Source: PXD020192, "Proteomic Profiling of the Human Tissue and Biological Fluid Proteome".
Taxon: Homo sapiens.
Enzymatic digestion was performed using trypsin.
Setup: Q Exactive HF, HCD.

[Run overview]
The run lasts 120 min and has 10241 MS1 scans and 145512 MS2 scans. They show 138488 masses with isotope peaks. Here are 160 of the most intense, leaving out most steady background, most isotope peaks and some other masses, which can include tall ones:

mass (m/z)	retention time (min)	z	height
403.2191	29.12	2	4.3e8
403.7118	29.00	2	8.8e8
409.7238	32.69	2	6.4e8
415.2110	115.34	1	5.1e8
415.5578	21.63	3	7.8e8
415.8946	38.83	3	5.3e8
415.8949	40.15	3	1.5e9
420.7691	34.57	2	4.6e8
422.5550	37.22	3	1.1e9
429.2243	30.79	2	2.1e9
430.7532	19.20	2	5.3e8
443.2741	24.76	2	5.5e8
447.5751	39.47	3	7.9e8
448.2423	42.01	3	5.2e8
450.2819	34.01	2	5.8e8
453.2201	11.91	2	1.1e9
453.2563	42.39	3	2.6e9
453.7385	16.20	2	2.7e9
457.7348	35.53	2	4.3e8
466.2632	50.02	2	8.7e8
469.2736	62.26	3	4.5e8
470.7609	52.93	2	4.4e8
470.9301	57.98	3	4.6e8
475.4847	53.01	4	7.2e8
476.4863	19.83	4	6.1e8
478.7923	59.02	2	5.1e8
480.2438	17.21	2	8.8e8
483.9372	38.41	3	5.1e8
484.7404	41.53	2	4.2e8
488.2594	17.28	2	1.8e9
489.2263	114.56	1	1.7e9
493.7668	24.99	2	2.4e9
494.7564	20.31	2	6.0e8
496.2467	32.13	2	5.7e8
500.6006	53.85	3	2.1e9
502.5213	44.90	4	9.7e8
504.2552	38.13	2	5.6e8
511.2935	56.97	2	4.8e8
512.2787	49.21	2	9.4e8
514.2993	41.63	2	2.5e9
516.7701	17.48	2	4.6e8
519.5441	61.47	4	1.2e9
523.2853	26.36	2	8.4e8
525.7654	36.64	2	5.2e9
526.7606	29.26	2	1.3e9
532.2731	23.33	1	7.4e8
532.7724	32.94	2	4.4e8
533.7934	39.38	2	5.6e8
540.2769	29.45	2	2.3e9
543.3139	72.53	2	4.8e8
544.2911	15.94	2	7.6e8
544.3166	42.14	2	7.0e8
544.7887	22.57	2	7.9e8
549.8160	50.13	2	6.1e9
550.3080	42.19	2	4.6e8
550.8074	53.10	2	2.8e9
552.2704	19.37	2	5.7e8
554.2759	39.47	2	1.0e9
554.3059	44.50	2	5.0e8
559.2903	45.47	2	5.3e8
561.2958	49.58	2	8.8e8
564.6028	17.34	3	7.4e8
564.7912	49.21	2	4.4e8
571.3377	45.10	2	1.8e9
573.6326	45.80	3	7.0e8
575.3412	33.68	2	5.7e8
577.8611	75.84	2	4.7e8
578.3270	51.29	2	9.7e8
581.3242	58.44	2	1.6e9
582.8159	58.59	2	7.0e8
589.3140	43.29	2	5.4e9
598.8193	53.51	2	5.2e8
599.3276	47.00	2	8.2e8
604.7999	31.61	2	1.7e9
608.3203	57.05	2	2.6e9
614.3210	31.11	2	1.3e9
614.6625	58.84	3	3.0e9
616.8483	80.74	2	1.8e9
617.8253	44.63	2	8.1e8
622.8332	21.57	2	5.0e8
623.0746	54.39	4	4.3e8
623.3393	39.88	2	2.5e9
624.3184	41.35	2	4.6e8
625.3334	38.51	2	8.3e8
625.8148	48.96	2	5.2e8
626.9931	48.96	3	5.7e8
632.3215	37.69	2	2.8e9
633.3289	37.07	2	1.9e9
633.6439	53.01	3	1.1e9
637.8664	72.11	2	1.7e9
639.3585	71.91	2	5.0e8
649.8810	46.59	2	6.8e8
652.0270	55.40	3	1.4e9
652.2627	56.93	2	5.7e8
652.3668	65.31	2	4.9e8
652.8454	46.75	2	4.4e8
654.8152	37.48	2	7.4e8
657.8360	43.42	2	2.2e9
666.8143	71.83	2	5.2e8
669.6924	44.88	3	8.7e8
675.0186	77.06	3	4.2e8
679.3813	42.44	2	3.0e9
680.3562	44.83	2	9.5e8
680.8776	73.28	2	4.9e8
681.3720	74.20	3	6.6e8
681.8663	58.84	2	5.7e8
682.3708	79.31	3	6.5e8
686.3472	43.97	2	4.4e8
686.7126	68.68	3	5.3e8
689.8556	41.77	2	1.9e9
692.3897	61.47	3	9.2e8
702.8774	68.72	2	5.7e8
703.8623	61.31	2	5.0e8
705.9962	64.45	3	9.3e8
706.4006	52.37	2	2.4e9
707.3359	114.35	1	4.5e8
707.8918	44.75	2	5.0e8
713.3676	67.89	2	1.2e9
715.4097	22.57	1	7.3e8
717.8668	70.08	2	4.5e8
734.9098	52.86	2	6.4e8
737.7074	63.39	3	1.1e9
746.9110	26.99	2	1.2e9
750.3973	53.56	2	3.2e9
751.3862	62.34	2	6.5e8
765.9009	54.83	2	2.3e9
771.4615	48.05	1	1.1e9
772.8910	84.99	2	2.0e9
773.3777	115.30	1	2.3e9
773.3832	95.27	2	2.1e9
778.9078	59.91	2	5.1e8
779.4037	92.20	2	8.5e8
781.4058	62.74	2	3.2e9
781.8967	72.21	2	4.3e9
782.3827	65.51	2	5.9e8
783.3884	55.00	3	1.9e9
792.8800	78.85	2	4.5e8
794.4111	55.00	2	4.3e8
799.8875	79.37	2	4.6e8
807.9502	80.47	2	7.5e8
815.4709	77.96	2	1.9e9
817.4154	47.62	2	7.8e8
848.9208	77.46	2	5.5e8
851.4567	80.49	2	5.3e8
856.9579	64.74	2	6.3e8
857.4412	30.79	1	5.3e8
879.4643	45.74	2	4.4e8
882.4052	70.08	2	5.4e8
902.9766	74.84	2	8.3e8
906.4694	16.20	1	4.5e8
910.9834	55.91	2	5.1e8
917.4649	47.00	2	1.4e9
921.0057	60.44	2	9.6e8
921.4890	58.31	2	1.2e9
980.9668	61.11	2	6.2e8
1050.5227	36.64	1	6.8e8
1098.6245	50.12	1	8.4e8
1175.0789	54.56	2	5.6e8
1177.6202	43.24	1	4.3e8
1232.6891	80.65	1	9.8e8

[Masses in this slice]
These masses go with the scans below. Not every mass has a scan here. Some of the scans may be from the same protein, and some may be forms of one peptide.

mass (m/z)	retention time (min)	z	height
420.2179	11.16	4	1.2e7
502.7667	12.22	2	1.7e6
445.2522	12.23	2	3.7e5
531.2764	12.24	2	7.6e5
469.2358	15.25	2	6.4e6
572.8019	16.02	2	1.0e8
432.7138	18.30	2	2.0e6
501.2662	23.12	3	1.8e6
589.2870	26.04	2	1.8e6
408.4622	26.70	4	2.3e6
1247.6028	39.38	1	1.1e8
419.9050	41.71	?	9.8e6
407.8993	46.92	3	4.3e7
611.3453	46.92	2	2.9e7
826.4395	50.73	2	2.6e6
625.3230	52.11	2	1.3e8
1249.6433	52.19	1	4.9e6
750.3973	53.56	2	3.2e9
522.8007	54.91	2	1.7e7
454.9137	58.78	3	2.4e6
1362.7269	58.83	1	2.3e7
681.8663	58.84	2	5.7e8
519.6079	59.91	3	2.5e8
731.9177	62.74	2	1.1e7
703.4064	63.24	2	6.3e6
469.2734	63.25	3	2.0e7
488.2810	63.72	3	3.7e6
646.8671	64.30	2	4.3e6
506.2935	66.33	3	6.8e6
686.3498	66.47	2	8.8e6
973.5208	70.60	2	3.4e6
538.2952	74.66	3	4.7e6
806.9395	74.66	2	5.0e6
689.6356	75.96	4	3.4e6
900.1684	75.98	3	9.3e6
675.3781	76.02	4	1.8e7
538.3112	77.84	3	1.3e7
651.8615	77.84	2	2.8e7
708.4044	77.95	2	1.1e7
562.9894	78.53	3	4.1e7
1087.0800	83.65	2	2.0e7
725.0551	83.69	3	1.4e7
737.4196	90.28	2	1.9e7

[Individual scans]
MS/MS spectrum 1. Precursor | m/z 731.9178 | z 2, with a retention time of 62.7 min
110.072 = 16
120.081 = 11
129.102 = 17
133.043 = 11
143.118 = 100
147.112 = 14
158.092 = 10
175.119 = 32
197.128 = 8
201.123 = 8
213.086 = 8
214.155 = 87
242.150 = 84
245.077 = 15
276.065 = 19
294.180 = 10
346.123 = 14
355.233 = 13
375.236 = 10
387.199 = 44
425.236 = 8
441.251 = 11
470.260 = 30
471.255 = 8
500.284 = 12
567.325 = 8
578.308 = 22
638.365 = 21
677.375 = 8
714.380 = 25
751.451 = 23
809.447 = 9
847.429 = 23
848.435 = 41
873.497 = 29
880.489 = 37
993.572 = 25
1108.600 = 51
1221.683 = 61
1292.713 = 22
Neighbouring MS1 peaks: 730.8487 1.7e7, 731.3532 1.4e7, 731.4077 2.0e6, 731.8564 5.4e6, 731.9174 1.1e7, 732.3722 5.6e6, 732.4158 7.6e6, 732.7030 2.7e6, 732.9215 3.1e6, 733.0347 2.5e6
Ion assignments: 147.11 y1, 567.33 y4, 638.37 y5, 751.45 y6, 880.49 y7, 993.57 y8, 1108.60 y9, 1221.68 y10, 1292.71 y11, 242.15 b2, 355.23 b3, 470.26 b4, 129.10 y1-H2O, 143.12 a1, 214.16 a2
Call: (+57.02)-LALDIEIATYRK - 80%

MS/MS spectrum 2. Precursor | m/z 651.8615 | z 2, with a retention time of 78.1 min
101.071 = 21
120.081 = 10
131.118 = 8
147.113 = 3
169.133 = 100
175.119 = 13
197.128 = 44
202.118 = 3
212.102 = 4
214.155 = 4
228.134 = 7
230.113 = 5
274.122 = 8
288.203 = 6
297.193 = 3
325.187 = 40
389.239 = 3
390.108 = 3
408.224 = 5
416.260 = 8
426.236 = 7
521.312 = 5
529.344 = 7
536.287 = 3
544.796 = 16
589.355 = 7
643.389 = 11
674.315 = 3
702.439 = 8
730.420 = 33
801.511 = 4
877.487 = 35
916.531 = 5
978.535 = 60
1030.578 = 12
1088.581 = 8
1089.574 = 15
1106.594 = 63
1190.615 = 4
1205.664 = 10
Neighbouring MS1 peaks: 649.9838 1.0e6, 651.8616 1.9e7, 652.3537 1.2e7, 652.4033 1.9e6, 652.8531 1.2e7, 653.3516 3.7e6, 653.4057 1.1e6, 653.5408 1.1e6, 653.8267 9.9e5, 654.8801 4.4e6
Ion assignments: 175.12 y1, 288.20 y2, 416.26 y3, 529.34 y4, 643.39 y5, 730.42 y6, 877.49 y7, 978.54 y8, 1106.59 y9, 1205.66 y10, 197.13 b2, 325.19 b3, 426.24 b4, 1088.58 y9-H2O, 1089.57 y9-NH3, 544.80 y9-H2O²⁺, 408.22 b4-H2O, 169.13 a2, 297.19 a3, 202.12 internal-QT-CO, 212.10 internal-QT-H2O, 228.13 internal-VQ, 230.11 internal-QT, 101.07 Q immonium, 120.08 F immonium
Call: PVQTFSNLQIR - 99%

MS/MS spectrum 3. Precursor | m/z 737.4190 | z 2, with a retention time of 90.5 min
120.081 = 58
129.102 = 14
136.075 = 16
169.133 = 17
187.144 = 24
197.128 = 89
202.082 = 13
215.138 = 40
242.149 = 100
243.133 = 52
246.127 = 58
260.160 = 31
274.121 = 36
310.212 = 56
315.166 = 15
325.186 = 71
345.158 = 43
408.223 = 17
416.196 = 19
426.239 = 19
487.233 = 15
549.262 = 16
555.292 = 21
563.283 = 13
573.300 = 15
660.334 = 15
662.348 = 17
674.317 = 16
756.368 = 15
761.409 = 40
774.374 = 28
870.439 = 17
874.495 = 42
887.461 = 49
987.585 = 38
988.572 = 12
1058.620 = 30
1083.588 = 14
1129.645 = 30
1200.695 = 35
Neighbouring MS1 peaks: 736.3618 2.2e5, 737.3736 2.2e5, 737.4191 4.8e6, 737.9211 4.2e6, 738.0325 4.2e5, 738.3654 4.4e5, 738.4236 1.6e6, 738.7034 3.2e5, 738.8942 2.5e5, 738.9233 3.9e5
Ion assignments: 260.16 y2, 215.14 b2, 242.15 y2-H2O, 243.13 y2-NH3, 197.13 b2-H2O, 310.21 b3-H2O, 1083.59 b10-H2O, 187.14 a2, 315.17 internal-SNL, 325.19 internal-PVQ, 573.30 internal-PVQTF, 660.33 internal-PVQTFS, 120.08 F immonium
Call: ITIPVQTFSNLQI - 60%

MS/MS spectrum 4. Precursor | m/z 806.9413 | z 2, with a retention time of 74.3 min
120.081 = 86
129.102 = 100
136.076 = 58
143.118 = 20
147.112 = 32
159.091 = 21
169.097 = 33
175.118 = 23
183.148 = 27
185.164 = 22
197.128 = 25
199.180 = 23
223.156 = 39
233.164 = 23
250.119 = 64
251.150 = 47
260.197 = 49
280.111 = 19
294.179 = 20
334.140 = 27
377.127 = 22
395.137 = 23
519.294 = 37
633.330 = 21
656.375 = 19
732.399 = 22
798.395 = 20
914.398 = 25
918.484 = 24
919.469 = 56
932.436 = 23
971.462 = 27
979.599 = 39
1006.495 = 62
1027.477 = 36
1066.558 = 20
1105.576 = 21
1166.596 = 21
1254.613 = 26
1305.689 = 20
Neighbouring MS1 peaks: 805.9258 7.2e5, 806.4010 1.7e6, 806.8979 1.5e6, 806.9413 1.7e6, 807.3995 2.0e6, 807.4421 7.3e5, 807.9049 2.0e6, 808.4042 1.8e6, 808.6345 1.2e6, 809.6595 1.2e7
Ion assignments: 260.20 y2, 251.15 b2, 914.40 b7, 1027.48 b8, 1254.61 b10, 223.16 a2, 136.08 Y immonium
Call: HLQEYQDLLNVKL - 75%

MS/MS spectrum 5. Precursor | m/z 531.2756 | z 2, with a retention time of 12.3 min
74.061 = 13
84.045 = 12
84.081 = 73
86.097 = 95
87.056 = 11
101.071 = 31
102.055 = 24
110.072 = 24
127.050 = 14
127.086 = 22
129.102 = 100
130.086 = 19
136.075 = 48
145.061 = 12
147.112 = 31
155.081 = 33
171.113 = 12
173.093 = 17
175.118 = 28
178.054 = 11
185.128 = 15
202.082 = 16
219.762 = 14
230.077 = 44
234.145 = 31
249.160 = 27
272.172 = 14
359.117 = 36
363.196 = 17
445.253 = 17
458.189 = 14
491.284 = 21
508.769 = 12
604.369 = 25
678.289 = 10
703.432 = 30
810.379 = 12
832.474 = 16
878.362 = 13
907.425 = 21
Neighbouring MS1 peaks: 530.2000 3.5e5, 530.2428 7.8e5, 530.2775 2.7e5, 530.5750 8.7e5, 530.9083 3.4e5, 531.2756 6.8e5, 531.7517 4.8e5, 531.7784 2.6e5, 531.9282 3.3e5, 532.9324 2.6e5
Ion assignments: 147.11 y1, 234.15 y2, 491.28 y4, 604.37 y5, 703.43 y6, 832.47 y7, 445.25 y8²⁺, 230.08 b2, 359.12 b3, 458.19 b4, 129.10 y1-H2O, 130.09 y1-NH3, 145.06 a1, 202.08 a2, 84.05 E-H2O immonium, 84.08 K-NH3 immonium, 86.10 L/I immonium, 102.06 E immonium
Call: (+57.02)-DGEVIKESK - 85%

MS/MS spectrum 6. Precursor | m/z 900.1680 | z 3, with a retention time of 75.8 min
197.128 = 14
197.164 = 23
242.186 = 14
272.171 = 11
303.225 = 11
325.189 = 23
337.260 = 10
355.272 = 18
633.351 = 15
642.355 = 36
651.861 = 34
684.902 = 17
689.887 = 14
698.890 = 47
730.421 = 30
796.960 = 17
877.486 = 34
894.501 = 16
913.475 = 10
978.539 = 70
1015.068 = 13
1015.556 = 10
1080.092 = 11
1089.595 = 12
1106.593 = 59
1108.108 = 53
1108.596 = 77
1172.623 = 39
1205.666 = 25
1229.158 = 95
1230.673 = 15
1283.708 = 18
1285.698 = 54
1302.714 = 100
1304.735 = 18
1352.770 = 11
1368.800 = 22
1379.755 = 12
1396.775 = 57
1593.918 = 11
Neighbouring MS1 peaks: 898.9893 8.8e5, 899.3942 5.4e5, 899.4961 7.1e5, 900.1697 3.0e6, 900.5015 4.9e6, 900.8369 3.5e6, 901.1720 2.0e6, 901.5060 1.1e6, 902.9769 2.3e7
Compared with scan 2, this peptide measures about 1395.77 Da heavier. The peaks in common include scan 2's y6, y7, y8, y9 and y10.
Ion assignments: 730.42 y6, 877.49 y7, 978.54 y8, 1106.59 y9, 1205.67 y10, 1302.71 y11, 651.86 y11²⁺, 1015.07 y17²⁺, 1108.11 y19²⁺, 1172.62 y20²⁺, 1229.16 y21²⁺, 1285.70 y22²⁺, 242.19 b2, 355.27 b3, 913.48 b8, 1283.71 b11, 642.36 b11²⁺, 1396.78 b12, 698.89 b12²⁺, 796.96 b14²⁺, 337.26 b3-H2O, 633.35 b11-H2O²⁺, 1379.76 b12-NH3, 689.89 b12-H2O²⁺, 894.50 precursor-NH3³⁺, 197.13 internal-PV, 325.19 internal-PVQ
Call: KLLEGEENRITIPVQTFSNLQIR - 99%

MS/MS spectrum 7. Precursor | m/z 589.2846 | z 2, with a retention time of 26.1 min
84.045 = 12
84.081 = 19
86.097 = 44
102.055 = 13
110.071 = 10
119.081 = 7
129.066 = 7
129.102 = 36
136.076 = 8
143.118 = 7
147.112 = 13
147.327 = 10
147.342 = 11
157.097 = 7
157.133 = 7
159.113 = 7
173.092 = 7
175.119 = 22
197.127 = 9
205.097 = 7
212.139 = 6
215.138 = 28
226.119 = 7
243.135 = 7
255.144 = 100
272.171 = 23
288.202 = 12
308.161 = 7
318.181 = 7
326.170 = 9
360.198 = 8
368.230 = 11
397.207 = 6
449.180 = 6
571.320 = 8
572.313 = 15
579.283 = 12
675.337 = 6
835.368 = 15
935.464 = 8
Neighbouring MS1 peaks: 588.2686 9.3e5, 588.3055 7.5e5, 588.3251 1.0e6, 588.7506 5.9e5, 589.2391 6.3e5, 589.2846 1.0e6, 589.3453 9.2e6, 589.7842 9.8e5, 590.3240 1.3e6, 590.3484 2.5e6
Ion assignments: 175.12 y1, 360.20 y3, 675.34 y6, 835.37 y7, 157.10 b2, 226.12 b3-H2O, 129.10 a2, 84.05 Q-NH3 immonium
Call: GVSVC(+57.02)TVDGQR - 85%

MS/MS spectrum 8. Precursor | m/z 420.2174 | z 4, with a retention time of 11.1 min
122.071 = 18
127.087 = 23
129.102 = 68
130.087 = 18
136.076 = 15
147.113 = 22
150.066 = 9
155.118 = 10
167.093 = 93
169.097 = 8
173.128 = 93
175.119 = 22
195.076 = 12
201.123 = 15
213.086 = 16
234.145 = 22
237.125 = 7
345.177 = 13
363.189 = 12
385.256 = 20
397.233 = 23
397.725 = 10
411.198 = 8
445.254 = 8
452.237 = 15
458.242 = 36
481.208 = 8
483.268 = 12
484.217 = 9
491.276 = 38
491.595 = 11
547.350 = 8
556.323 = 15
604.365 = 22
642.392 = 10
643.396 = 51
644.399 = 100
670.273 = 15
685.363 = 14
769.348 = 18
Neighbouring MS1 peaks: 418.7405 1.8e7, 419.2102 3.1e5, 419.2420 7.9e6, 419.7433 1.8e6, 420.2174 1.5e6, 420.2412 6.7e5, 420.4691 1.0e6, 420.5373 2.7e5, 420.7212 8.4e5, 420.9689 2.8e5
Ion assignments: -
Call: unidentified

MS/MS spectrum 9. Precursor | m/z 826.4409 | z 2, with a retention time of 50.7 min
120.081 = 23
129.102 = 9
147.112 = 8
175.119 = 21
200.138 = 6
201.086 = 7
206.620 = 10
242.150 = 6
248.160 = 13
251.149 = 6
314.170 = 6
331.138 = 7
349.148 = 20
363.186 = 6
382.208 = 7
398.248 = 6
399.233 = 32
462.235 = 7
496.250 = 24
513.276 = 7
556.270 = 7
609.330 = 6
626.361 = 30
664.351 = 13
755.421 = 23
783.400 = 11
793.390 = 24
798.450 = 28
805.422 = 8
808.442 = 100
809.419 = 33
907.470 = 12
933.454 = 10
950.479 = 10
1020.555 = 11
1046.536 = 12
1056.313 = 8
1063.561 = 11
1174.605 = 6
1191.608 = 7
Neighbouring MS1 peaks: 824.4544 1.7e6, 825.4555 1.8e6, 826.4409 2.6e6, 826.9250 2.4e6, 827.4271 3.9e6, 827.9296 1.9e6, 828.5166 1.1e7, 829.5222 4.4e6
Ion assignments: 147.11 y1, 248.16 y2, 363.19 y3, 664.35 y6, 793.39 y7, 349.15 b3, 462.24 b4, 129.10 y1-H2O, 331.14 b3-H2O, 398.25 internal-QIR, 399.23 internal-IRE, 120.08 F immonium
Call: FSNLQIRETSLDTK - 99%

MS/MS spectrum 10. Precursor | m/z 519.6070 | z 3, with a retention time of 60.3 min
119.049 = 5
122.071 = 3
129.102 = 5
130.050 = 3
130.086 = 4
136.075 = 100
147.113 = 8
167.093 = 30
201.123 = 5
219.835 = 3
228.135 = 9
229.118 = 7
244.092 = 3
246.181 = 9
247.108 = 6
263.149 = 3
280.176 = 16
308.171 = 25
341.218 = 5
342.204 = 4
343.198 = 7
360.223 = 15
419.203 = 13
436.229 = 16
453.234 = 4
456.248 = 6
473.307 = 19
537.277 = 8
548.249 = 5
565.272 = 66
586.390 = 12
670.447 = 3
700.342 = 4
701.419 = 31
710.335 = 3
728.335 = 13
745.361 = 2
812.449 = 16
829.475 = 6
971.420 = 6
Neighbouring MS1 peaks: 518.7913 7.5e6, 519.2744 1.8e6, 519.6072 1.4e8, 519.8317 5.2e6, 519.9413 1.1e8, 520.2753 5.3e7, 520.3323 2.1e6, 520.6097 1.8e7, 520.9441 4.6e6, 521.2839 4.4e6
Ion assignments: 147.11 y1, 246.18 y2, 360.22 y3, 473.31 y4, 586.39 y5, 701.42 y6, 829.48 y7, 308.17 b2, 436.23 b3, 565.27 b4, 728.34 b5, 971.42 b7, 129.10 y1-H2O, 130.09 y1-NH3, 343.20 y3-NH3, 342.20 y6-H2O²⁺, 812.45 y7-NH3, 419.20 b3-NH3, 548.25 b4-NH3, 167.09 a1, 280.18 a2, 537.28 a4, 700.34 a5, 201.12 internal-DL-CO, 228.14 internal-LN, 229.12 internal-DL, 244.09 internal-QD, 341.22 internal-LLN, 456.25 internal-DLLN, 136.08 Y immonium
Call: (+57.02)-HLQEYQDLLNVK - 60% / H(+57.02)LQEYQDLLNVK - 15%

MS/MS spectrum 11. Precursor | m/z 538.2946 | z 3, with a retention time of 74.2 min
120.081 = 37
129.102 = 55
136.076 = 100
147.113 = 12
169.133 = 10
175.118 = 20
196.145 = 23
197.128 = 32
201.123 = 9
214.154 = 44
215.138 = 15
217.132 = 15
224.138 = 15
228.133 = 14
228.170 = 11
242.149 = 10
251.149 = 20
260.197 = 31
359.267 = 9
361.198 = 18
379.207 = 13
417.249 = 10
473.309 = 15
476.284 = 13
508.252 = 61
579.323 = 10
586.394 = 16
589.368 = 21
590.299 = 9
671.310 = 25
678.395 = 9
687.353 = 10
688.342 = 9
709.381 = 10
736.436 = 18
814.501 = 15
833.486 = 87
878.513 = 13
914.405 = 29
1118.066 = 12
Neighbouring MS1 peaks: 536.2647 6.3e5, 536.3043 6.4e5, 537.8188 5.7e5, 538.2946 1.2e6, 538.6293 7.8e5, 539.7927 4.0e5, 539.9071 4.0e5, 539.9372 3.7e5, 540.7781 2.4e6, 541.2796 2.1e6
Ion assignments: 260.20 y2, 359.27 y3, 473.31 y4, 586.39 y5, 814.50 y7, 251.15 b2, 379.21 b3, 508.25 b4, 671.31 b5, 914.41 b7, 361.20 b3-H2O, 136.08 Y immonium
Call: HLQEYQDLLNVKL - 99%

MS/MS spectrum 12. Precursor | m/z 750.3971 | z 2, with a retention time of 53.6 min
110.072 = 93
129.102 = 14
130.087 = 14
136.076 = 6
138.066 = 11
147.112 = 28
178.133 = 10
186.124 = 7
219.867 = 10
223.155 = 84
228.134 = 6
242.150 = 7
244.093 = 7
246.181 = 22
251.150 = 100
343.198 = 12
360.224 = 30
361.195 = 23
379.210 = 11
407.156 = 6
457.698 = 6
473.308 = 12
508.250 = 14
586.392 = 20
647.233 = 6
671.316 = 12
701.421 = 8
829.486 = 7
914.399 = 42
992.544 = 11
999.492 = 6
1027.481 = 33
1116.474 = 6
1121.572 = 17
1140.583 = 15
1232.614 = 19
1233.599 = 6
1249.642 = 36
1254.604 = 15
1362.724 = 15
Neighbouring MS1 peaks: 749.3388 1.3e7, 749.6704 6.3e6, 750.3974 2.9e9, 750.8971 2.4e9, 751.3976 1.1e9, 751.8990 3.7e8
Compared with scan 11, this peptide measures about 113.08 Da lighter. Shared peaks include scan 11's b2, b3, b4, b5 and b7. Moved by the same mass: that scan's y2 to 147.11 (y1 here), y3 to 246.18 (y2 here), y4 to 360.22 (y3 here), y5 to 473.31 (y4 here), y7 to 701.42 (y6 here).
Ion assignments: 147.11 y1, 246.18 y2, 360.22 y3, 473.31 y4, 586.39 y5, 701.42 y6, 829.49 y7, 992.54 y8, 1121.57 y9, 1249.64 y10, 1362.72 y11, 251.15 b2, 379.21 b3, 508.25 b4, 671.32 b5, 914.40 b7, 457.70 b7²⁺, 1027.48 b8, 1140.58 b9, 1254.60 b10, 129.10 y1-H2O, 130.09 y1-NH3, 343.20 y3-NH3, 1232.61 y10-NH3, 361.20 b3-H2O, 223.16 a2, 999.49 a8, 228.13 internal-LN, 242.15 internal-LQ, 244.09 internal-QD, 407.16 internal-YQD, 110.07 H immonium, 136.08 Y immonium
Call: HLQEYQDLLNVK - 99%

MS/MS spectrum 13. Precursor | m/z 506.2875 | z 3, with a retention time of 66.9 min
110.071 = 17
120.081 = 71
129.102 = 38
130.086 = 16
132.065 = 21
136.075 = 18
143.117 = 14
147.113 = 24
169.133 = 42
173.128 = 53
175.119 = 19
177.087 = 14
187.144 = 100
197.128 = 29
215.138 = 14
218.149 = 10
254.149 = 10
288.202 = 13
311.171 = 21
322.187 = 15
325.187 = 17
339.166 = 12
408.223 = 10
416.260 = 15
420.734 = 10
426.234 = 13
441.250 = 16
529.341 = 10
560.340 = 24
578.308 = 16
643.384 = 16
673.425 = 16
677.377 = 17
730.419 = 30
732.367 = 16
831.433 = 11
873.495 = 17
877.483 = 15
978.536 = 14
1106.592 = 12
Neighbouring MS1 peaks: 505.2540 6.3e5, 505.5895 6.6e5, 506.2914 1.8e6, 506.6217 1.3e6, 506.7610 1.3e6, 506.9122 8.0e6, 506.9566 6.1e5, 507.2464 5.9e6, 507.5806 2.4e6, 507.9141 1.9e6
Against scan 2, this peptide measures about 214.13 Da heavier. Recurring here: scan 2's y2, y3, y4, y5, y6, y7, y8 and y9.
Ion assignments: 175.12 y1, 288.20 y2, 416.26 y3, 529.34 y4, 643.38 y5, 730.42 y6, 877.48 y7, 978.54 y8, 1106.59 y9, 215.14 b2, 197.13 b2-H2O, 187.14 a2, 325.19 internal-PVQ, 426.23 internal-PVQT, 120.08 F immonium
Call: TIPVQTFSNLQIR - 99%

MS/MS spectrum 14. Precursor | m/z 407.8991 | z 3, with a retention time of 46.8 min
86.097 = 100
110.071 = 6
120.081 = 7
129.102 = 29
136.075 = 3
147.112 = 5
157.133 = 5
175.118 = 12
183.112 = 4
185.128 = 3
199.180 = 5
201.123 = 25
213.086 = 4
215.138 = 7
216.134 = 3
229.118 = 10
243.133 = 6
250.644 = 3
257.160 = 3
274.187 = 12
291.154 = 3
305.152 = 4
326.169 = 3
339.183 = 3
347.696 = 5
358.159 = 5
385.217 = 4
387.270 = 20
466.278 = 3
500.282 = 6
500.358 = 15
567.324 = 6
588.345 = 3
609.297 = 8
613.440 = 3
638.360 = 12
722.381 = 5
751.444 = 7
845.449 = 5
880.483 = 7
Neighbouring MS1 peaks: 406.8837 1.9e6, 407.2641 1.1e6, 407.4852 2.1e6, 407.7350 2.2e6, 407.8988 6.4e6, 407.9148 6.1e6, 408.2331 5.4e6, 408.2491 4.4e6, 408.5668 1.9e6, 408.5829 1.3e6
Ion assignments: 147.11 y1, 466.28 y3, 567.32 y4, 638.36 y5, 751.44 y6, 880.48 y7, 229.12 b2, 129.10 y1-H2O, 201.12 a2, 157.13 internal-IA-CO, 185.13 internal-IA, 215.14 internal-IE-CO, 243.13 internal-IE, 358.16 internal-DIE, 86.10 L/I immonium, 136.08 Y immonium
Call: LDIEIATYRK - 99%

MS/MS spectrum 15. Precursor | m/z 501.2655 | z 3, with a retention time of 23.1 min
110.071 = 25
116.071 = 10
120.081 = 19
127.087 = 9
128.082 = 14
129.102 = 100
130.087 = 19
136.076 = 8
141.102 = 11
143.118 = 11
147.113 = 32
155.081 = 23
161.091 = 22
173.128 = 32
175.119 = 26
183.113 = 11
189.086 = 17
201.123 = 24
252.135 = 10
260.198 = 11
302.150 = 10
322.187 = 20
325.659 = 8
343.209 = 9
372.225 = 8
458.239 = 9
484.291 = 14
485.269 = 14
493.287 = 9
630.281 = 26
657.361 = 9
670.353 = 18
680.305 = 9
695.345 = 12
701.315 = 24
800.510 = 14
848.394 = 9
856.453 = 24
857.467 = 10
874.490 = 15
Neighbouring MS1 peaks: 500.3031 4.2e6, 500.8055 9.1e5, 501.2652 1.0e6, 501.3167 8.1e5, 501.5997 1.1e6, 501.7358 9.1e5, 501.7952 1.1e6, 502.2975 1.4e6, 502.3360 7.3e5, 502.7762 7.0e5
Ion assignments: 147.11 y1, 260.20 y2, 670.35 y6, 856.45 y8, 657.36 y12²⁺, 189.09 b2, 129.10 y1-H2O, 130.09 y1-NH3, 161.09 a2, 110.07 H immonium
Call: TSLDTKSVSEGHLK - 90%

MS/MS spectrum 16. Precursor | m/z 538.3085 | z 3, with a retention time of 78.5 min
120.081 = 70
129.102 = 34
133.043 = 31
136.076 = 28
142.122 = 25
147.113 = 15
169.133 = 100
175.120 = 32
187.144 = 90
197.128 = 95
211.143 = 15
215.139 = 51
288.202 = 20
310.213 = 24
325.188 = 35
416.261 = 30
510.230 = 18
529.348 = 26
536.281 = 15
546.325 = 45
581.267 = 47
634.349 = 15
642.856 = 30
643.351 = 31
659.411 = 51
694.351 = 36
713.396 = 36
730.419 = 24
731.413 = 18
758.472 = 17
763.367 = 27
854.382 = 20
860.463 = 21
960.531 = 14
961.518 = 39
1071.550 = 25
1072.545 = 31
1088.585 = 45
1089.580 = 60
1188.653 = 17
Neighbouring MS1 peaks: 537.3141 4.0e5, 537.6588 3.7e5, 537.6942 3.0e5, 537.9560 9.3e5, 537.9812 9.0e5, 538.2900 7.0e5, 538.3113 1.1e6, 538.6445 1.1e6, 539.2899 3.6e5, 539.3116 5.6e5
Against scan 13, this peptide measures about 96.06 Da heavier. The peaks in common include that scan's y1, y2, y3 and y4.
Ion assignments: 175.12 y1, 288.20 y2, 416.26 y3, 529.35 y4, 713.40 y6, 860.46 y7, 961.52 y8, 1089.58 y9, 1188.65 y10, 643.35 y11²⁺, 215.14 b2, 1071.55 y9-H2O, 1072.55 y9-NH3, 536.28 y9-H2O²⁺, 634.35 y11-H2O²⁺, 197.13 b2-H2O, 310.21 b3-H2O, 187.14 a2, 211.14 internal-IP, 325.19 internal-PVQ, 120.08 F immonium
Call: ITIPVQTFSN(-17.03)LQIR - 70%

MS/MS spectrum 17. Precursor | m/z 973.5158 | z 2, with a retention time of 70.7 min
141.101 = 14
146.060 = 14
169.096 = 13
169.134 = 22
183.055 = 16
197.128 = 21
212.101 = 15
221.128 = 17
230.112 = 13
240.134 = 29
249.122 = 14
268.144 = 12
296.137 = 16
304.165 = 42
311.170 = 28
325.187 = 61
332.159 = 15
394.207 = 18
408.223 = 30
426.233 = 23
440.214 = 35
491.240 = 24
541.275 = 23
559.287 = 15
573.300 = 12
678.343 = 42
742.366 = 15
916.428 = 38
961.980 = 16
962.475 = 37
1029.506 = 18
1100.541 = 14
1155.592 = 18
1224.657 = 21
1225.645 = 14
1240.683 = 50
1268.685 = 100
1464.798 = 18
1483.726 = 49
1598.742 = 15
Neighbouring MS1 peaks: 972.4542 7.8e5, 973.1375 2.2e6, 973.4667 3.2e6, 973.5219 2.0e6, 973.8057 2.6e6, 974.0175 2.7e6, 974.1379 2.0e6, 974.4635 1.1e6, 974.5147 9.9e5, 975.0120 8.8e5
Ion assignments: 678.34 y6, 1155.59 b10, 1268.69 b11, 1464.80 b13, 1240.68 a11
Call: LLEGEENRITIPVQTFS - 60%

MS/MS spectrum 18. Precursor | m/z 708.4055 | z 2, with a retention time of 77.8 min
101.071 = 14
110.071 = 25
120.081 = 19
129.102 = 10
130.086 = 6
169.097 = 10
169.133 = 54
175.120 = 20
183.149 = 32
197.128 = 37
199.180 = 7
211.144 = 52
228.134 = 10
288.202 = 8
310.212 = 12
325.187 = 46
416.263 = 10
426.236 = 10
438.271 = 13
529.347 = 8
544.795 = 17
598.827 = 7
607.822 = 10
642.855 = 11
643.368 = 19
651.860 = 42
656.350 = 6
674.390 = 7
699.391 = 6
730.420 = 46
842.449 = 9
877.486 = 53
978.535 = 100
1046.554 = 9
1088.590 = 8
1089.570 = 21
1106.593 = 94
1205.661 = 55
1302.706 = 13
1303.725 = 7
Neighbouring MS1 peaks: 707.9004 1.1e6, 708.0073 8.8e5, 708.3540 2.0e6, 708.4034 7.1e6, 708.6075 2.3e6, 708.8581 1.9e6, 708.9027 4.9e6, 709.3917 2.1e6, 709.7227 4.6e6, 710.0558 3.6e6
Relative to scan 13, this peptide measures about 101.04 Da lighter. The peaks in common include scan 13's y1, y2, y3, y4, y6, y7, y8 and y9.
Ion assignments: 175.12 y1, 288.20 y2, 416.26 y3, 529.35 y4, 730.42 y6, 877.49 y7, 978.54 y8, 1106.59 y9, 1205.66 y10, 1302.71 y11, 651.86 y11²⁺, 211.14 b2, 310.21 b3, 438.27 b4, 1088.59 y9-H2O, 1089.57 y9-NH3, 544.80 y9-H2O²⁺, 642.86 y11-H2O²⁺, 183.15 a2, 699.39 precursor-H2O²⁺, 169.13 internal-PV-CO, 197.13 internal-PV, 228.13 internal-VQ, 325.19 internal-PVQ, 426.24 internal-PVQT, 101.07 Q immonium, 120.08 F immonium
Call: IPVQTFSNLQIR - 99%

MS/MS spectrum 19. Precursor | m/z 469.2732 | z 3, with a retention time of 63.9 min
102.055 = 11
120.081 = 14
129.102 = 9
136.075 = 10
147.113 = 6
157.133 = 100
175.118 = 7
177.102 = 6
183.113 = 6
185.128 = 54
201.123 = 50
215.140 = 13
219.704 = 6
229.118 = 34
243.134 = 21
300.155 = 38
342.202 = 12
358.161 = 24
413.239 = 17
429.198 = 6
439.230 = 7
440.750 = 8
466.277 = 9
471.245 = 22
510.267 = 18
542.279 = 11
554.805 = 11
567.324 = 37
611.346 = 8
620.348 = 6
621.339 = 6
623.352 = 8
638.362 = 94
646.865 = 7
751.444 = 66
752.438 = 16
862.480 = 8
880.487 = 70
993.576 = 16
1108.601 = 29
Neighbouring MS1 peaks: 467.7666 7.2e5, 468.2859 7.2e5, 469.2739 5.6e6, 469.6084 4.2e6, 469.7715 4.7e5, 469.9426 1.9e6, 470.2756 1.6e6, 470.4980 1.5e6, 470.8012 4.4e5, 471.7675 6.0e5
Against scan 14, the neutral mass is about 184.12 Da heavier. Shared peaks include scan 14's y1, y3, y4, y5, y6 and y7. Moved by the same mass: that scan's b2 to 413.24 (b4 here).
Ion assignments: 147.11 y1, 466.28 y3, 567.32 y4, 638.36 y5, 751.44 y6, 880.49 y7, 440.75 y7²⁺, 993.58 y8, 1108.60 y9, 554.81 y9²⁺, 611.35 y10²⁺, 646.87 y11²⁺, 185.13 b2, 413.24 b4, 129.10 y1-H2O, 620.35 y5-H2O, 621.34 y5-NH3, 862.48 y7-H2O, 157.13 a2, 201.12 internal-LD-CO, 215.14 internal-IE-CO, 229.12 internal-LD, 243.13 internal-IE, 300.16 internal-ALD, 342.20 internal-LDI, 358.16 internal-DIE, 471.25 internal-LDIE, 102.06 E immonium, 136.08 Y immonium
Call: LALDIEIATYRK - 99%

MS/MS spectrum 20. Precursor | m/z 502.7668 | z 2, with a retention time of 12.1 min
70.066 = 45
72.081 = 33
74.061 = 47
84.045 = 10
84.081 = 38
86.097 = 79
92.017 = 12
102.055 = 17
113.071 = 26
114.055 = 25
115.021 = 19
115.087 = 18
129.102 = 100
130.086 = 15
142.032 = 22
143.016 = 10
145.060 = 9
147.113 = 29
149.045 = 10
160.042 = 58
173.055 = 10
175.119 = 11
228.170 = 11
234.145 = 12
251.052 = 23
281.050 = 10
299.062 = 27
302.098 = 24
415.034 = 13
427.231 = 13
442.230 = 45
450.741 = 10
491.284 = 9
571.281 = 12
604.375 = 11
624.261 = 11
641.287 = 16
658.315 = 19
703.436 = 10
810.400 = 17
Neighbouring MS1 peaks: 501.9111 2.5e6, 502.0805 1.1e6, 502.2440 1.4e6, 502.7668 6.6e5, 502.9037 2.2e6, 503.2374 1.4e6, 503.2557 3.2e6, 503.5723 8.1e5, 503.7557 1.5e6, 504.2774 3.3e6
Compared with scan 5, the neutral mass is about 57.02 Da lighter. Recurring here: scan 5's y1, y2, y4, y5 and y6. Moved by the same mass: that scan's b2 to 173.06, b3 to 302.10.
Ion assignments: 147.11 y1, 234.15 y2, 491.28 y4, 604.38 y5, 703.44 y6, 173.06 b2, 302.10 b3, 129.10 y1-H2O, 130.09 y1-NH3, 145.06 a2, 72.08 V immonium, 84.05 E-H2O immonium, 84.08 K-NH3 immonium, 86.10 L/I immonium, 102.06 E immonium
Call: DGEVIKESK - 99%

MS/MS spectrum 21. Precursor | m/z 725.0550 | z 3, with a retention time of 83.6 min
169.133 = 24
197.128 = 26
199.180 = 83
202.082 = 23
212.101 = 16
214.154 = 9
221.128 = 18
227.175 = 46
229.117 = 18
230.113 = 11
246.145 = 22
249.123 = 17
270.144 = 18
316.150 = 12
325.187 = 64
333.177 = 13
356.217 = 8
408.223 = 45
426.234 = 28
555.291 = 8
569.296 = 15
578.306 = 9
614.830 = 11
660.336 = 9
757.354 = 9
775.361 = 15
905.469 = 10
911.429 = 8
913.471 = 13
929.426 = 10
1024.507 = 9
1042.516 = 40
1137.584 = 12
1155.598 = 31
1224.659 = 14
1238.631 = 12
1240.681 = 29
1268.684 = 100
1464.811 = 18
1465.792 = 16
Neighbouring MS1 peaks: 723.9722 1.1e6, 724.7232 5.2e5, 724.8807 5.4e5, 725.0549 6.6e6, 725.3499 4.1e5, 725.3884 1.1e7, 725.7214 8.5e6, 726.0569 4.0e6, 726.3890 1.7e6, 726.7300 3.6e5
Ion assignments: 246.15 y2, 333.18 y3, 905.47 y8, 227.18 b2, 356.22 b3, 1155.60 b10, 578.31 b10²⁺, 1268.68 b11, 1464.81 b13, 229.12 y2-NH3, 316.15 y3-NH3, 1137.58 b10-H2O, 569.30 b10-H2O²⁺, 199.18 a2, 1240.68 a11, 169.13 internal-PV-CO, 197.13 internal-PV, 202.08 internal-SN, 212.10 internal-QT-H2O, 221.13 internal-TF-CO, 230.11 internal-QT, 249.12 internal-TF, 325.19 internal-PVQ, 426.23 internal-PVQT, 660.34 internal-PVQTFS
Call: LLEGEENRITIPVQTFSNL - 90%

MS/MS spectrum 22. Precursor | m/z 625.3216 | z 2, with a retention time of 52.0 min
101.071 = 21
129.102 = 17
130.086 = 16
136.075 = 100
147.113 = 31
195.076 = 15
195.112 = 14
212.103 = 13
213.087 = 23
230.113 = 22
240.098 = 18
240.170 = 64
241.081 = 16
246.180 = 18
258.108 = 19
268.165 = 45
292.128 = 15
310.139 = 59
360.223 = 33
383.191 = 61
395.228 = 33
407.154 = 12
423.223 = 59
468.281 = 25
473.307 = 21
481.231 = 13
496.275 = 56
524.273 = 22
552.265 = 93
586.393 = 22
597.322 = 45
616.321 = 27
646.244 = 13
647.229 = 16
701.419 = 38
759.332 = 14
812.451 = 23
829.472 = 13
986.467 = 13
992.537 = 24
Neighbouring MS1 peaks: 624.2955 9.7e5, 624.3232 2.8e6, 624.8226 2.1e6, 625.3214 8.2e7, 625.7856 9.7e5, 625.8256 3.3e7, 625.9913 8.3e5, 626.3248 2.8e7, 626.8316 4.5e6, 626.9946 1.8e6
Against scan 12, the neutral mass is about 250.15 Da lighter. The peaks in common include scan 12's y1, y2, y3, y4, y5, y6, y7 and y8.
Ion assignments: 147.11 y1, 246.18 y2, 360.22 y3, 473.31 y4, 586.39 y5, 701.42 y6, 829.47 y7, 992.54 y8, 258.11 b2, 129.10 y1-H2O, 130.09 y1-NH3, 812.45 y7-NH3, 240.10 b2-H2O, 241.08 b2-NH3, 646.24 b5-H2O, 647.23 b5-NH3, 759.33 b6-H2O, 101.07 a1, 230.11 a2, 616.32 precursor-H2O²⁺, 292.13 internal-YQ, 407.15 internal-YQD, 136.08 Y immonium
Call: QEYQDLLNVK - 99%

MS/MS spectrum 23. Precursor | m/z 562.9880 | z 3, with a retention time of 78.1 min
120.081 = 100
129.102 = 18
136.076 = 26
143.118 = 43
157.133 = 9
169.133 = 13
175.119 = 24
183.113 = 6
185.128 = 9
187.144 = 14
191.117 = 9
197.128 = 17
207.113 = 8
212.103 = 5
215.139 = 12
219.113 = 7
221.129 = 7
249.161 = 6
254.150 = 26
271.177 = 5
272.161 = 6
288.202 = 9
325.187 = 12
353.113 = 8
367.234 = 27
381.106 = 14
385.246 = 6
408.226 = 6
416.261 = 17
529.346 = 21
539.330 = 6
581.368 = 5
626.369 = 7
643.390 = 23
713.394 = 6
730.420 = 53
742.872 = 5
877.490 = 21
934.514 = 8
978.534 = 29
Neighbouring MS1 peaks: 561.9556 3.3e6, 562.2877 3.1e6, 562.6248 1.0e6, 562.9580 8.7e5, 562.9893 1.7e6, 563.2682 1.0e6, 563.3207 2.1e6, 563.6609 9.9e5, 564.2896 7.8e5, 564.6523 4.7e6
Relative to scan 13, this peptide measures about 170.10 Da heavier. Shared peaks include that scan's y1, y2, y3, y4, y5, y6, y7 and y8. Moved by the same mass: that scan's b2 to 385.25 (b3 here).
Ion assignments: 175.12 y1, 288.20 y2, 416.26 y3, 529.35 y4, 643.39 y5, 730.42 y6, 877.49 y7, 978.53 y8, 272.16 b2, 385.25 b3, 581.37 b5, 271.18 y2-NH3, 626.37 y5-NH3, 713.39 y6-NH3, 254.15 b2-H2O, 367.23 b3-H2O, 143.12 a1, 169.13 internal-PV-CO, 187.14 internal-TI-CO, 197.13 internal-PV, 215.14 internal-TI, 325.19 internal-PVQ, 120.08 F immonium
Call: (+57.02)-ITIPVQTFSNLQIR - 70%

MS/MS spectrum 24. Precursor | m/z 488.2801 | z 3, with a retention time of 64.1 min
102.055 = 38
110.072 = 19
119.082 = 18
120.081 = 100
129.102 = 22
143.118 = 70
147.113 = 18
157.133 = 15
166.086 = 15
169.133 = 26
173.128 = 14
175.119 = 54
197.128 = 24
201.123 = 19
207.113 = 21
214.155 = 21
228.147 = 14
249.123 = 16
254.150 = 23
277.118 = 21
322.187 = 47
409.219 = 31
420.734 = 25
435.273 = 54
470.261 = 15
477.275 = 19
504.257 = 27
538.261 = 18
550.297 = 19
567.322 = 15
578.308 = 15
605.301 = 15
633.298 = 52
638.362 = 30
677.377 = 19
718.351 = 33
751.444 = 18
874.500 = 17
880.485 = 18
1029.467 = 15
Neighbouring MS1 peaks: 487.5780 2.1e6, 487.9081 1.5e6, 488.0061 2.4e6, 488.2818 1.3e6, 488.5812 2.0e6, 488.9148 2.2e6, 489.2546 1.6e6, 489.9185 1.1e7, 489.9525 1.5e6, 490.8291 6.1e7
Relative to scan 19, this peptide measures about 57.02 Da heavier. The peaks in common include that scan's y1, y4, y5, y6 and y7. Moved by the same mass: that scan's b4 to 470.26.
Ion assignments: 147.11 y1, 567.32 y4, 638.36 y5, 751.44 y6, 880.49 y7, 470.26 b4, 129.10 y1-H2O, 550.30 y4-NH3, 143.12 a1, 214.16 a2, 102.06 E immonium
Call: (+57.02)-LALDIEIATYRK - 70%

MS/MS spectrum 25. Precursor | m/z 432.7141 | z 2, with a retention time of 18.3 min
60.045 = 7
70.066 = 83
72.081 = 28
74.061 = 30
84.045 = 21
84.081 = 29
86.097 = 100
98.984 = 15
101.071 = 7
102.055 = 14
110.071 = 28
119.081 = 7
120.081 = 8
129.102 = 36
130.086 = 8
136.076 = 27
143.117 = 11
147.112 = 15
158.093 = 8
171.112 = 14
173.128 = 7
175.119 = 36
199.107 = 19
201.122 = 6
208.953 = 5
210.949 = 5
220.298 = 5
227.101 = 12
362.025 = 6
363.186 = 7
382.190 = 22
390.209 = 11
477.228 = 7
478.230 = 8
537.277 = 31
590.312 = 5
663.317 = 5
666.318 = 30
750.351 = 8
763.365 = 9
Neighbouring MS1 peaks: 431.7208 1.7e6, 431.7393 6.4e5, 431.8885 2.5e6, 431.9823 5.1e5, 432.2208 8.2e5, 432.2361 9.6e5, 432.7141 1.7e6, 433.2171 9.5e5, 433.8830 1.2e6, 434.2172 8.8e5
Ion assignments: 175.12 y1, 390.21 y3, 537.28 y4, 666.32 y5, 763.37 y6, 382.19 y6²⁺, 199.11 b2, 158.09 y1-NH3, 74.06 a1, 171.11 a2, 227.10 internal-PE, 60.05 S immonium, 70.07 P immonium, 84.05 E-H2O immonium, 101.07 Q immonium, 102.06 E immonium, 120.08 F immonium
Call: TPEFSQR - 98%

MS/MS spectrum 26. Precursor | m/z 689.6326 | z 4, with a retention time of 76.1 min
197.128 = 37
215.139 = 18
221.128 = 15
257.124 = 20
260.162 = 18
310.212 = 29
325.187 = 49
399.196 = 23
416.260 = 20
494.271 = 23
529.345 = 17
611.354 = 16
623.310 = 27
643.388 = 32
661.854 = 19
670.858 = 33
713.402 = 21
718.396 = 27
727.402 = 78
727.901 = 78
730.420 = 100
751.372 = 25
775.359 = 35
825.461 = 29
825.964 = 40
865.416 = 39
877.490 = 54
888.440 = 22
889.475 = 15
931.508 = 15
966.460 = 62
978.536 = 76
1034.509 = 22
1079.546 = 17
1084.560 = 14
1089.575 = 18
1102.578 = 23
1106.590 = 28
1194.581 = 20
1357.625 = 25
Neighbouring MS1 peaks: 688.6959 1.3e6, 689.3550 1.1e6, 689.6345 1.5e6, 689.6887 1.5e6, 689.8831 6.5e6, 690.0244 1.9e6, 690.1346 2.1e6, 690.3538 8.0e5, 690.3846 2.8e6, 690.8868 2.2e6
Ion assignments: -
Call: none found

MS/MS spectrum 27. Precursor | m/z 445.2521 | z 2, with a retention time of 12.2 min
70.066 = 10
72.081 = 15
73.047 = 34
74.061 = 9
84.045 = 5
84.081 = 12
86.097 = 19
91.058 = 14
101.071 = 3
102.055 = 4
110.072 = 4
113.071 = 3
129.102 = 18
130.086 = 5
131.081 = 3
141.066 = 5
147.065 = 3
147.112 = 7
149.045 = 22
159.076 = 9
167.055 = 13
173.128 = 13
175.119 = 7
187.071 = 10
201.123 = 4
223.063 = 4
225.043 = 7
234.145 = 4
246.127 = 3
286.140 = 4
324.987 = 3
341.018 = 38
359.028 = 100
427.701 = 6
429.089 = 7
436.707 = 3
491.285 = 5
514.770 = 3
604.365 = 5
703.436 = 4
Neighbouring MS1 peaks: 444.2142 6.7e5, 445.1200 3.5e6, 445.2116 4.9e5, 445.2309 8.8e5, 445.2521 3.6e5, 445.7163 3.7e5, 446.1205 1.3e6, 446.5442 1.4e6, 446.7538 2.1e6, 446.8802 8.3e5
Relative to scan 20, the neutral mass is about 115.03 Da lighter. The two peak together, so the shorter may have broken off the longer in the ion source. The peaks in common include scan 20's y1, y2, y4, y5 and y6. Moved by the same mass: scan 20's b3 to 187.07 (b2 here).
Ion assignments: 147.11 y1, 234.15 y2, 491.29 y4, 604.37 y5, 703.44 y6, 187.07 b2, 286.14 b3, 129.10 y1-H2O, 130.09 y1-NH3, 159.08 a2, 72.08 V immonium, 84.05 E-H2O immonium, 84.08 K-NH3 immonium, 86.10 L/I immonium, 102.06 E immonium
Call: GEVIKESK - 85%

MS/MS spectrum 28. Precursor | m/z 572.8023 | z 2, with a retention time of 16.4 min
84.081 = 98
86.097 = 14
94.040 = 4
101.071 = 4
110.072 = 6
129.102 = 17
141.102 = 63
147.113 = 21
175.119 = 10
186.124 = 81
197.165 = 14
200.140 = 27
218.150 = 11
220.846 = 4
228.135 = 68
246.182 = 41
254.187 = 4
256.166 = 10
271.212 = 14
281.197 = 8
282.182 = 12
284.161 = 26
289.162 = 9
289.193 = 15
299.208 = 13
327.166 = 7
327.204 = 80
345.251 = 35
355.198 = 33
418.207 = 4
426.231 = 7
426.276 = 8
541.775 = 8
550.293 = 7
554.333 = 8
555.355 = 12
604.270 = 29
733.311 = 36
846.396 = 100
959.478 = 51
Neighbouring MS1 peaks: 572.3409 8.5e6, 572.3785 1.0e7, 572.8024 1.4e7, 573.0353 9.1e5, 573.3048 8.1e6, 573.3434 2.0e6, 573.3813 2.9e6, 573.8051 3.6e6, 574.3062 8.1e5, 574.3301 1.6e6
Ion assignments: 175.12 y1, 289.16 y2, 418.21 y3, 604.27 y5, 733.31 y6, 846.40 y7, 959.48 y8, 186.12 b1, 299.21 b2, 281.20 b2-H2O, 282.18 b2-NH3, 355.20 b6-H2O²⁺, 271.21 a2, 84.08 K-NH3 immonium, 86.10 L/I immonium
Call: (+57.02)-KLLEGEENR - 45% / K(+57.02)LLEGEENR - 45%

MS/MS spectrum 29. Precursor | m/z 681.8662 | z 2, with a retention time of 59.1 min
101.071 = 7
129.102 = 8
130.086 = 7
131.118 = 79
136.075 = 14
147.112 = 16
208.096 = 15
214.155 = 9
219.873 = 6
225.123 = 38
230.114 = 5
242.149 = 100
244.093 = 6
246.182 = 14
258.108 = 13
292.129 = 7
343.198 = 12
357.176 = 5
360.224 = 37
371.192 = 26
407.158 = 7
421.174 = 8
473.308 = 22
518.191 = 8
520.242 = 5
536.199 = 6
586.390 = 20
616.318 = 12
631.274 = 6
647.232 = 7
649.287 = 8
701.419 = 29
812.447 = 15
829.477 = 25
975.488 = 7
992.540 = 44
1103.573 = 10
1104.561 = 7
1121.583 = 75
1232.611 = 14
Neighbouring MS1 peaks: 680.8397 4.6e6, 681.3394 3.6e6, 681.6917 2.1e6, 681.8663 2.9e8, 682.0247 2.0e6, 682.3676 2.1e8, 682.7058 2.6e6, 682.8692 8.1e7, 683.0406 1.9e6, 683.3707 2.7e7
Relative to scan 22, the neutral mass is about 113.09 Da heavier. The peaks in common include scan 22's y1, y2, y3, y4, y5, y6, y7 and y8. Shifted by that mass: scan 22's b2 to 371.19 (b3 here).
Ion assignments: 147.11 y1, 246.18 y2, 360.22 y3, 473.31 y4, 586.39 y5, 701.42 y6, 829.48 y7, 992.54 y8, 1121.58 y9, 242.15 b2, 371.19 b3, 129.10 y1-H2O, 130.09 y1-NH3, 812.45 y7-NH3, 1103.57 y9-H2O, 1104.56 y9-NH3, 1232.61 y10-NH3, 616.32 y10-H2O²⁺, 225.12 b2-NH3, 214.16 a2, 343.20 a3, 230.11 internal-QE-CO, 244.09 internal-QD, 258.11 internal-QE, 292.13 internal-YQ, 357.18 internal-QDL, 407.16 internal-YQD, 421.17 internal-QEY, 520.24 internal-YQDL, 536.20 internal-EYQD, 101.07 Q immonium, 136.08 Y immonium
Call: LQEYQDLLNVK - 99%

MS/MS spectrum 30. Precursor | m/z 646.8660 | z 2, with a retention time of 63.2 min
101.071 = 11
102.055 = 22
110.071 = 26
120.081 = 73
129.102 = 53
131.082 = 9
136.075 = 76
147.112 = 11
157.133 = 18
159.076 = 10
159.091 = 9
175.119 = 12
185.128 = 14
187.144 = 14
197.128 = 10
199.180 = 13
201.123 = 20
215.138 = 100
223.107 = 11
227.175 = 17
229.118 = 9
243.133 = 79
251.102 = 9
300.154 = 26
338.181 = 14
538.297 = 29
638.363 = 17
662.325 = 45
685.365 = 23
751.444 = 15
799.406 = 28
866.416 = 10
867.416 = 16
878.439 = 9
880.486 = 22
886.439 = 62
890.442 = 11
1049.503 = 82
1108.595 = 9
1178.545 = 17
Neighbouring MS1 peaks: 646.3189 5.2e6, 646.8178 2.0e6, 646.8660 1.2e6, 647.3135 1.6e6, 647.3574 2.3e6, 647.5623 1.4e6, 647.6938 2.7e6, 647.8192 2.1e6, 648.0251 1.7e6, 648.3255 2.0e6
Against scan 14, this peptide measures about 71.04 Da heavier. Recurring here: scan 14's y1, y5, y6 and y7. Moved by the same mass: that scan's b2 to 300.15 (b3 here).
Ion assignments: 147.11 y1, 638.36 y5, 751.44 y6, 880.49 y7, 1108.60 y9, 185.13 b2, 300.15 b3, 129.10 y1-H2O, 157.13 a2, 102.06 E immonium, 136.08 Y immonium
Call: ALDIEIATYRK - 90%

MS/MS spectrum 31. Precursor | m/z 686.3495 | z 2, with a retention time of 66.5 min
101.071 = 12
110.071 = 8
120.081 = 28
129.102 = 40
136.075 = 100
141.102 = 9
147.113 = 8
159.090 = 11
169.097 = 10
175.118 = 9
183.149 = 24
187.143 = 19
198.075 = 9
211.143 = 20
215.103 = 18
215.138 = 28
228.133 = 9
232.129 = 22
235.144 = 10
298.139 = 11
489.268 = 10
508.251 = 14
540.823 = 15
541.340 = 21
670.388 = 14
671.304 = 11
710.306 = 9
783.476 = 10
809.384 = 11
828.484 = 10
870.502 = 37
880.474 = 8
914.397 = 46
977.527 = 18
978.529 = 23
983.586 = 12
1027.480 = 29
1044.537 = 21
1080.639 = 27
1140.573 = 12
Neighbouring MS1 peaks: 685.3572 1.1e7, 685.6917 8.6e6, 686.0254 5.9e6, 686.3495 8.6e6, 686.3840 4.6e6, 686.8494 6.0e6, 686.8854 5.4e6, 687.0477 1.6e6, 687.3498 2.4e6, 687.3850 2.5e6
Relative to scan 12, the neutral mass is about 128.10 Da lighter. Shared peaks include that scan's b4, b5, b7, b8 and b9. Shifted by that mass: scan 12's y3 to 232.13 (y2 here).
Ion assignments: 232.13 y2, 508.25 b4, 671.30 b5, 914.40 b7, 1027.48 b8, 1140.57 b9, 215.10 y2-NH3, 101.07 Q immonium, 110.07 H immonium, 136.08 Y immonium
Call: HLQEYQDLLNV - 99%

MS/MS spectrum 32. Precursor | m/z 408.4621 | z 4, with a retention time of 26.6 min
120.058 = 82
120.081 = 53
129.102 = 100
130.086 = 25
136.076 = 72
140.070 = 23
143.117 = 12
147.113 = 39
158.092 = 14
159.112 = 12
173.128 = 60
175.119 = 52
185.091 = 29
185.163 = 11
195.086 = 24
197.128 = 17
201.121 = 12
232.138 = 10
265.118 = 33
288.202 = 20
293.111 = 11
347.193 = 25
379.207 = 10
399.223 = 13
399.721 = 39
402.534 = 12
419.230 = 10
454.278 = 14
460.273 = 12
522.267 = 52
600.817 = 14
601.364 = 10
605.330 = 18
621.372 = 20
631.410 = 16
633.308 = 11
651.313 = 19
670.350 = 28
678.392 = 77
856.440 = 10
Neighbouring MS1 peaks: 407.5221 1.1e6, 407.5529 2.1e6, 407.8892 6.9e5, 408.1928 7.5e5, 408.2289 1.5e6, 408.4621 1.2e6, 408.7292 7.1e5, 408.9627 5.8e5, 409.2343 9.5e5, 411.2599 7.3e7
Relative to scan 15, the neutral mass is about 129.04 Da heavier. Recurring here: scan 15's y1, y6 and y8.
Ion assignments: 147.11 y1, 454.28 y4, 670.35 y6, 856.44 y8, 600.82 y11²⁺, 129.10 y1-H2O, 130.09 y1-NH3
Call: ETSLDTKSVSEGHLK - 90%

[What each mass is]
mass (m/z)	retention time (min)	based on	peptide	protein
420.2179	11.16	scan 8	no label	-
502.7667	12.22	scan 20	DGEVIKESK	GFAP
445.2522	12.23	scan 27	GEVIKESK	GFAP
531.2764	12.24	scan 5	(+57.02)-DGEVIKESK	GFAP
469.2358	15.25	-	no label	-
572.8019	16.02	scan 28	(+57.02)-KLLEGEENR (site uncertain)	GFAP
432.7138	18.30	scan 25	TPEFSQR	LANCL1
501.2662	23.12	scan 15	TSLDTKSVSEGHLK	GFAP
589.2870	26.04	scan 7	GVSVC(+57.02)TVDGQR	GLS
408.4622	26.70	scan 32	ETSLDTKSVSEGHLK	GFAP
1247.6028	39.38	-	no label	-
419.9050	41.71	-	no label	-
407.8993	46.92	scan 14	LDIEIATYRK	GFAP (or a close relative)
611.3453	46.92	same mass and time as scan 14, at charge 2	LDIEIATYRK	GFAP (or a close relative)
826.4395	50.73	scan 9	FSNLQIRETSLDTK	GFAP
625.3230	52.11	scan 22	QEYQDLLNVK	GFAP
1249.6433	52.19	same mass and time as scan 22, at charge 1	QEYQDLLNVK	GFAP
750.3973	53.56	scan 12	HLQEYQDLLNVK	GFAP
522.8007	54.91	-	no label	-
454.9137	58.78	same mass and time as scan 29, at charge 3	LQEYQDLLNVK	GFAP
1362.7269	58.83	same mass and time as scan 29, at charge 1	LQEYQDLLNVK	GFAP
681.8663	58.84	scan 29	LQEYQDLLNVK	GFAP
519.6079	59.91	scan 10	(+57.02)-HLQEYQDLLNVK (uncertain)	GFAP, if the peptide is right
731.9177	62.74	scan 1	(+57.02)-LALDIEIATYRK (uncertain)	GFAP (or a close relative), if the peptide is right
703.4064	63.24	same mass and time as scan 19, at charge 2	LALDIEIATYRK	GFAP (or a close relative)
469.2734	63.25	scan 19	LALDIEIATYRK	GFAP (or a close relative)
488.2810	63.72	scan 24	(+57.02)-LALDIEIATYRK (uncertain)	GFAP (or a close relative), if the peptide is right
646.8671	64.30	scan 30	ALDIEIATYRK	GFAP (or a close relative)
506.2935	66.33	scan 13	TIPVQTFSNLQIR	GFAP
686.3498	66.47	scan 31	HLQEYQDLLNV	GFAP
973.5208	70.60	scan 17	LLEGEENRITIPVQTFS (uncertain)	GFAP, if the peptide is right
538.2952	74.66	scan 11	HLQEYQDLLNVKL	GFAP
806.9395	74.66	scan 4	HLQEYQDLLNVKL (uncertain)	GFAP, if the peptide is right
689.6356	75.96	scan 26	no label	-
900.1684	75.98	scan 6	KLLEGEENRITIPVQTFSNLQIR	GFAP
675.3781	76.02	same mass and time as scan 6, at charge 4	KLLEGEENRITIPVQTFSNLQIR	GFAP
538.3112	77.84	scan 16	ITIPVQTFSN(-17.03)LQIR (uncertain)	GFAP, if the peptide is right
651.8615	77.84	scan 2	PVQTFSNLQIR	GFAP
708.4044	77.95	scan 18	IPVQTFSNLQIR	GFAP
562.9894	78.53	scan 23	(+57.02)-ITIPVQTFSNLQIR (uncertain)	GFAP, if the peptide is right
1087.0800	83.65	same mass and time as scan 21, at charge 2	LLEGEENRITIPVQTFSNL	GFAP
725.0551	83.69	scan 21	LLEGEENRITIPVQTFSNL	GFAP
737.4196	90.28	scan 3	ITIPVQTFSNLQI (uncertain)	GFAP, if the peptide is right

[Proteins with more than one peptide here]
- Scans 2, 5, 6, 9, 11, 12, 13, 14, 15, 18, 19, 20, 21, 22, 27, 28, 29, 30, 31 and 32: 19 peptides of Glial fibrillary acidic protein (GFAP, P14136). These scans cover residues 345-405 and 417-425 of its 432 residues. 3 of the peptides could also come from a close relative. Scans 1, 3, 4, 10, 16, 17, 23 and 24 may belong here too.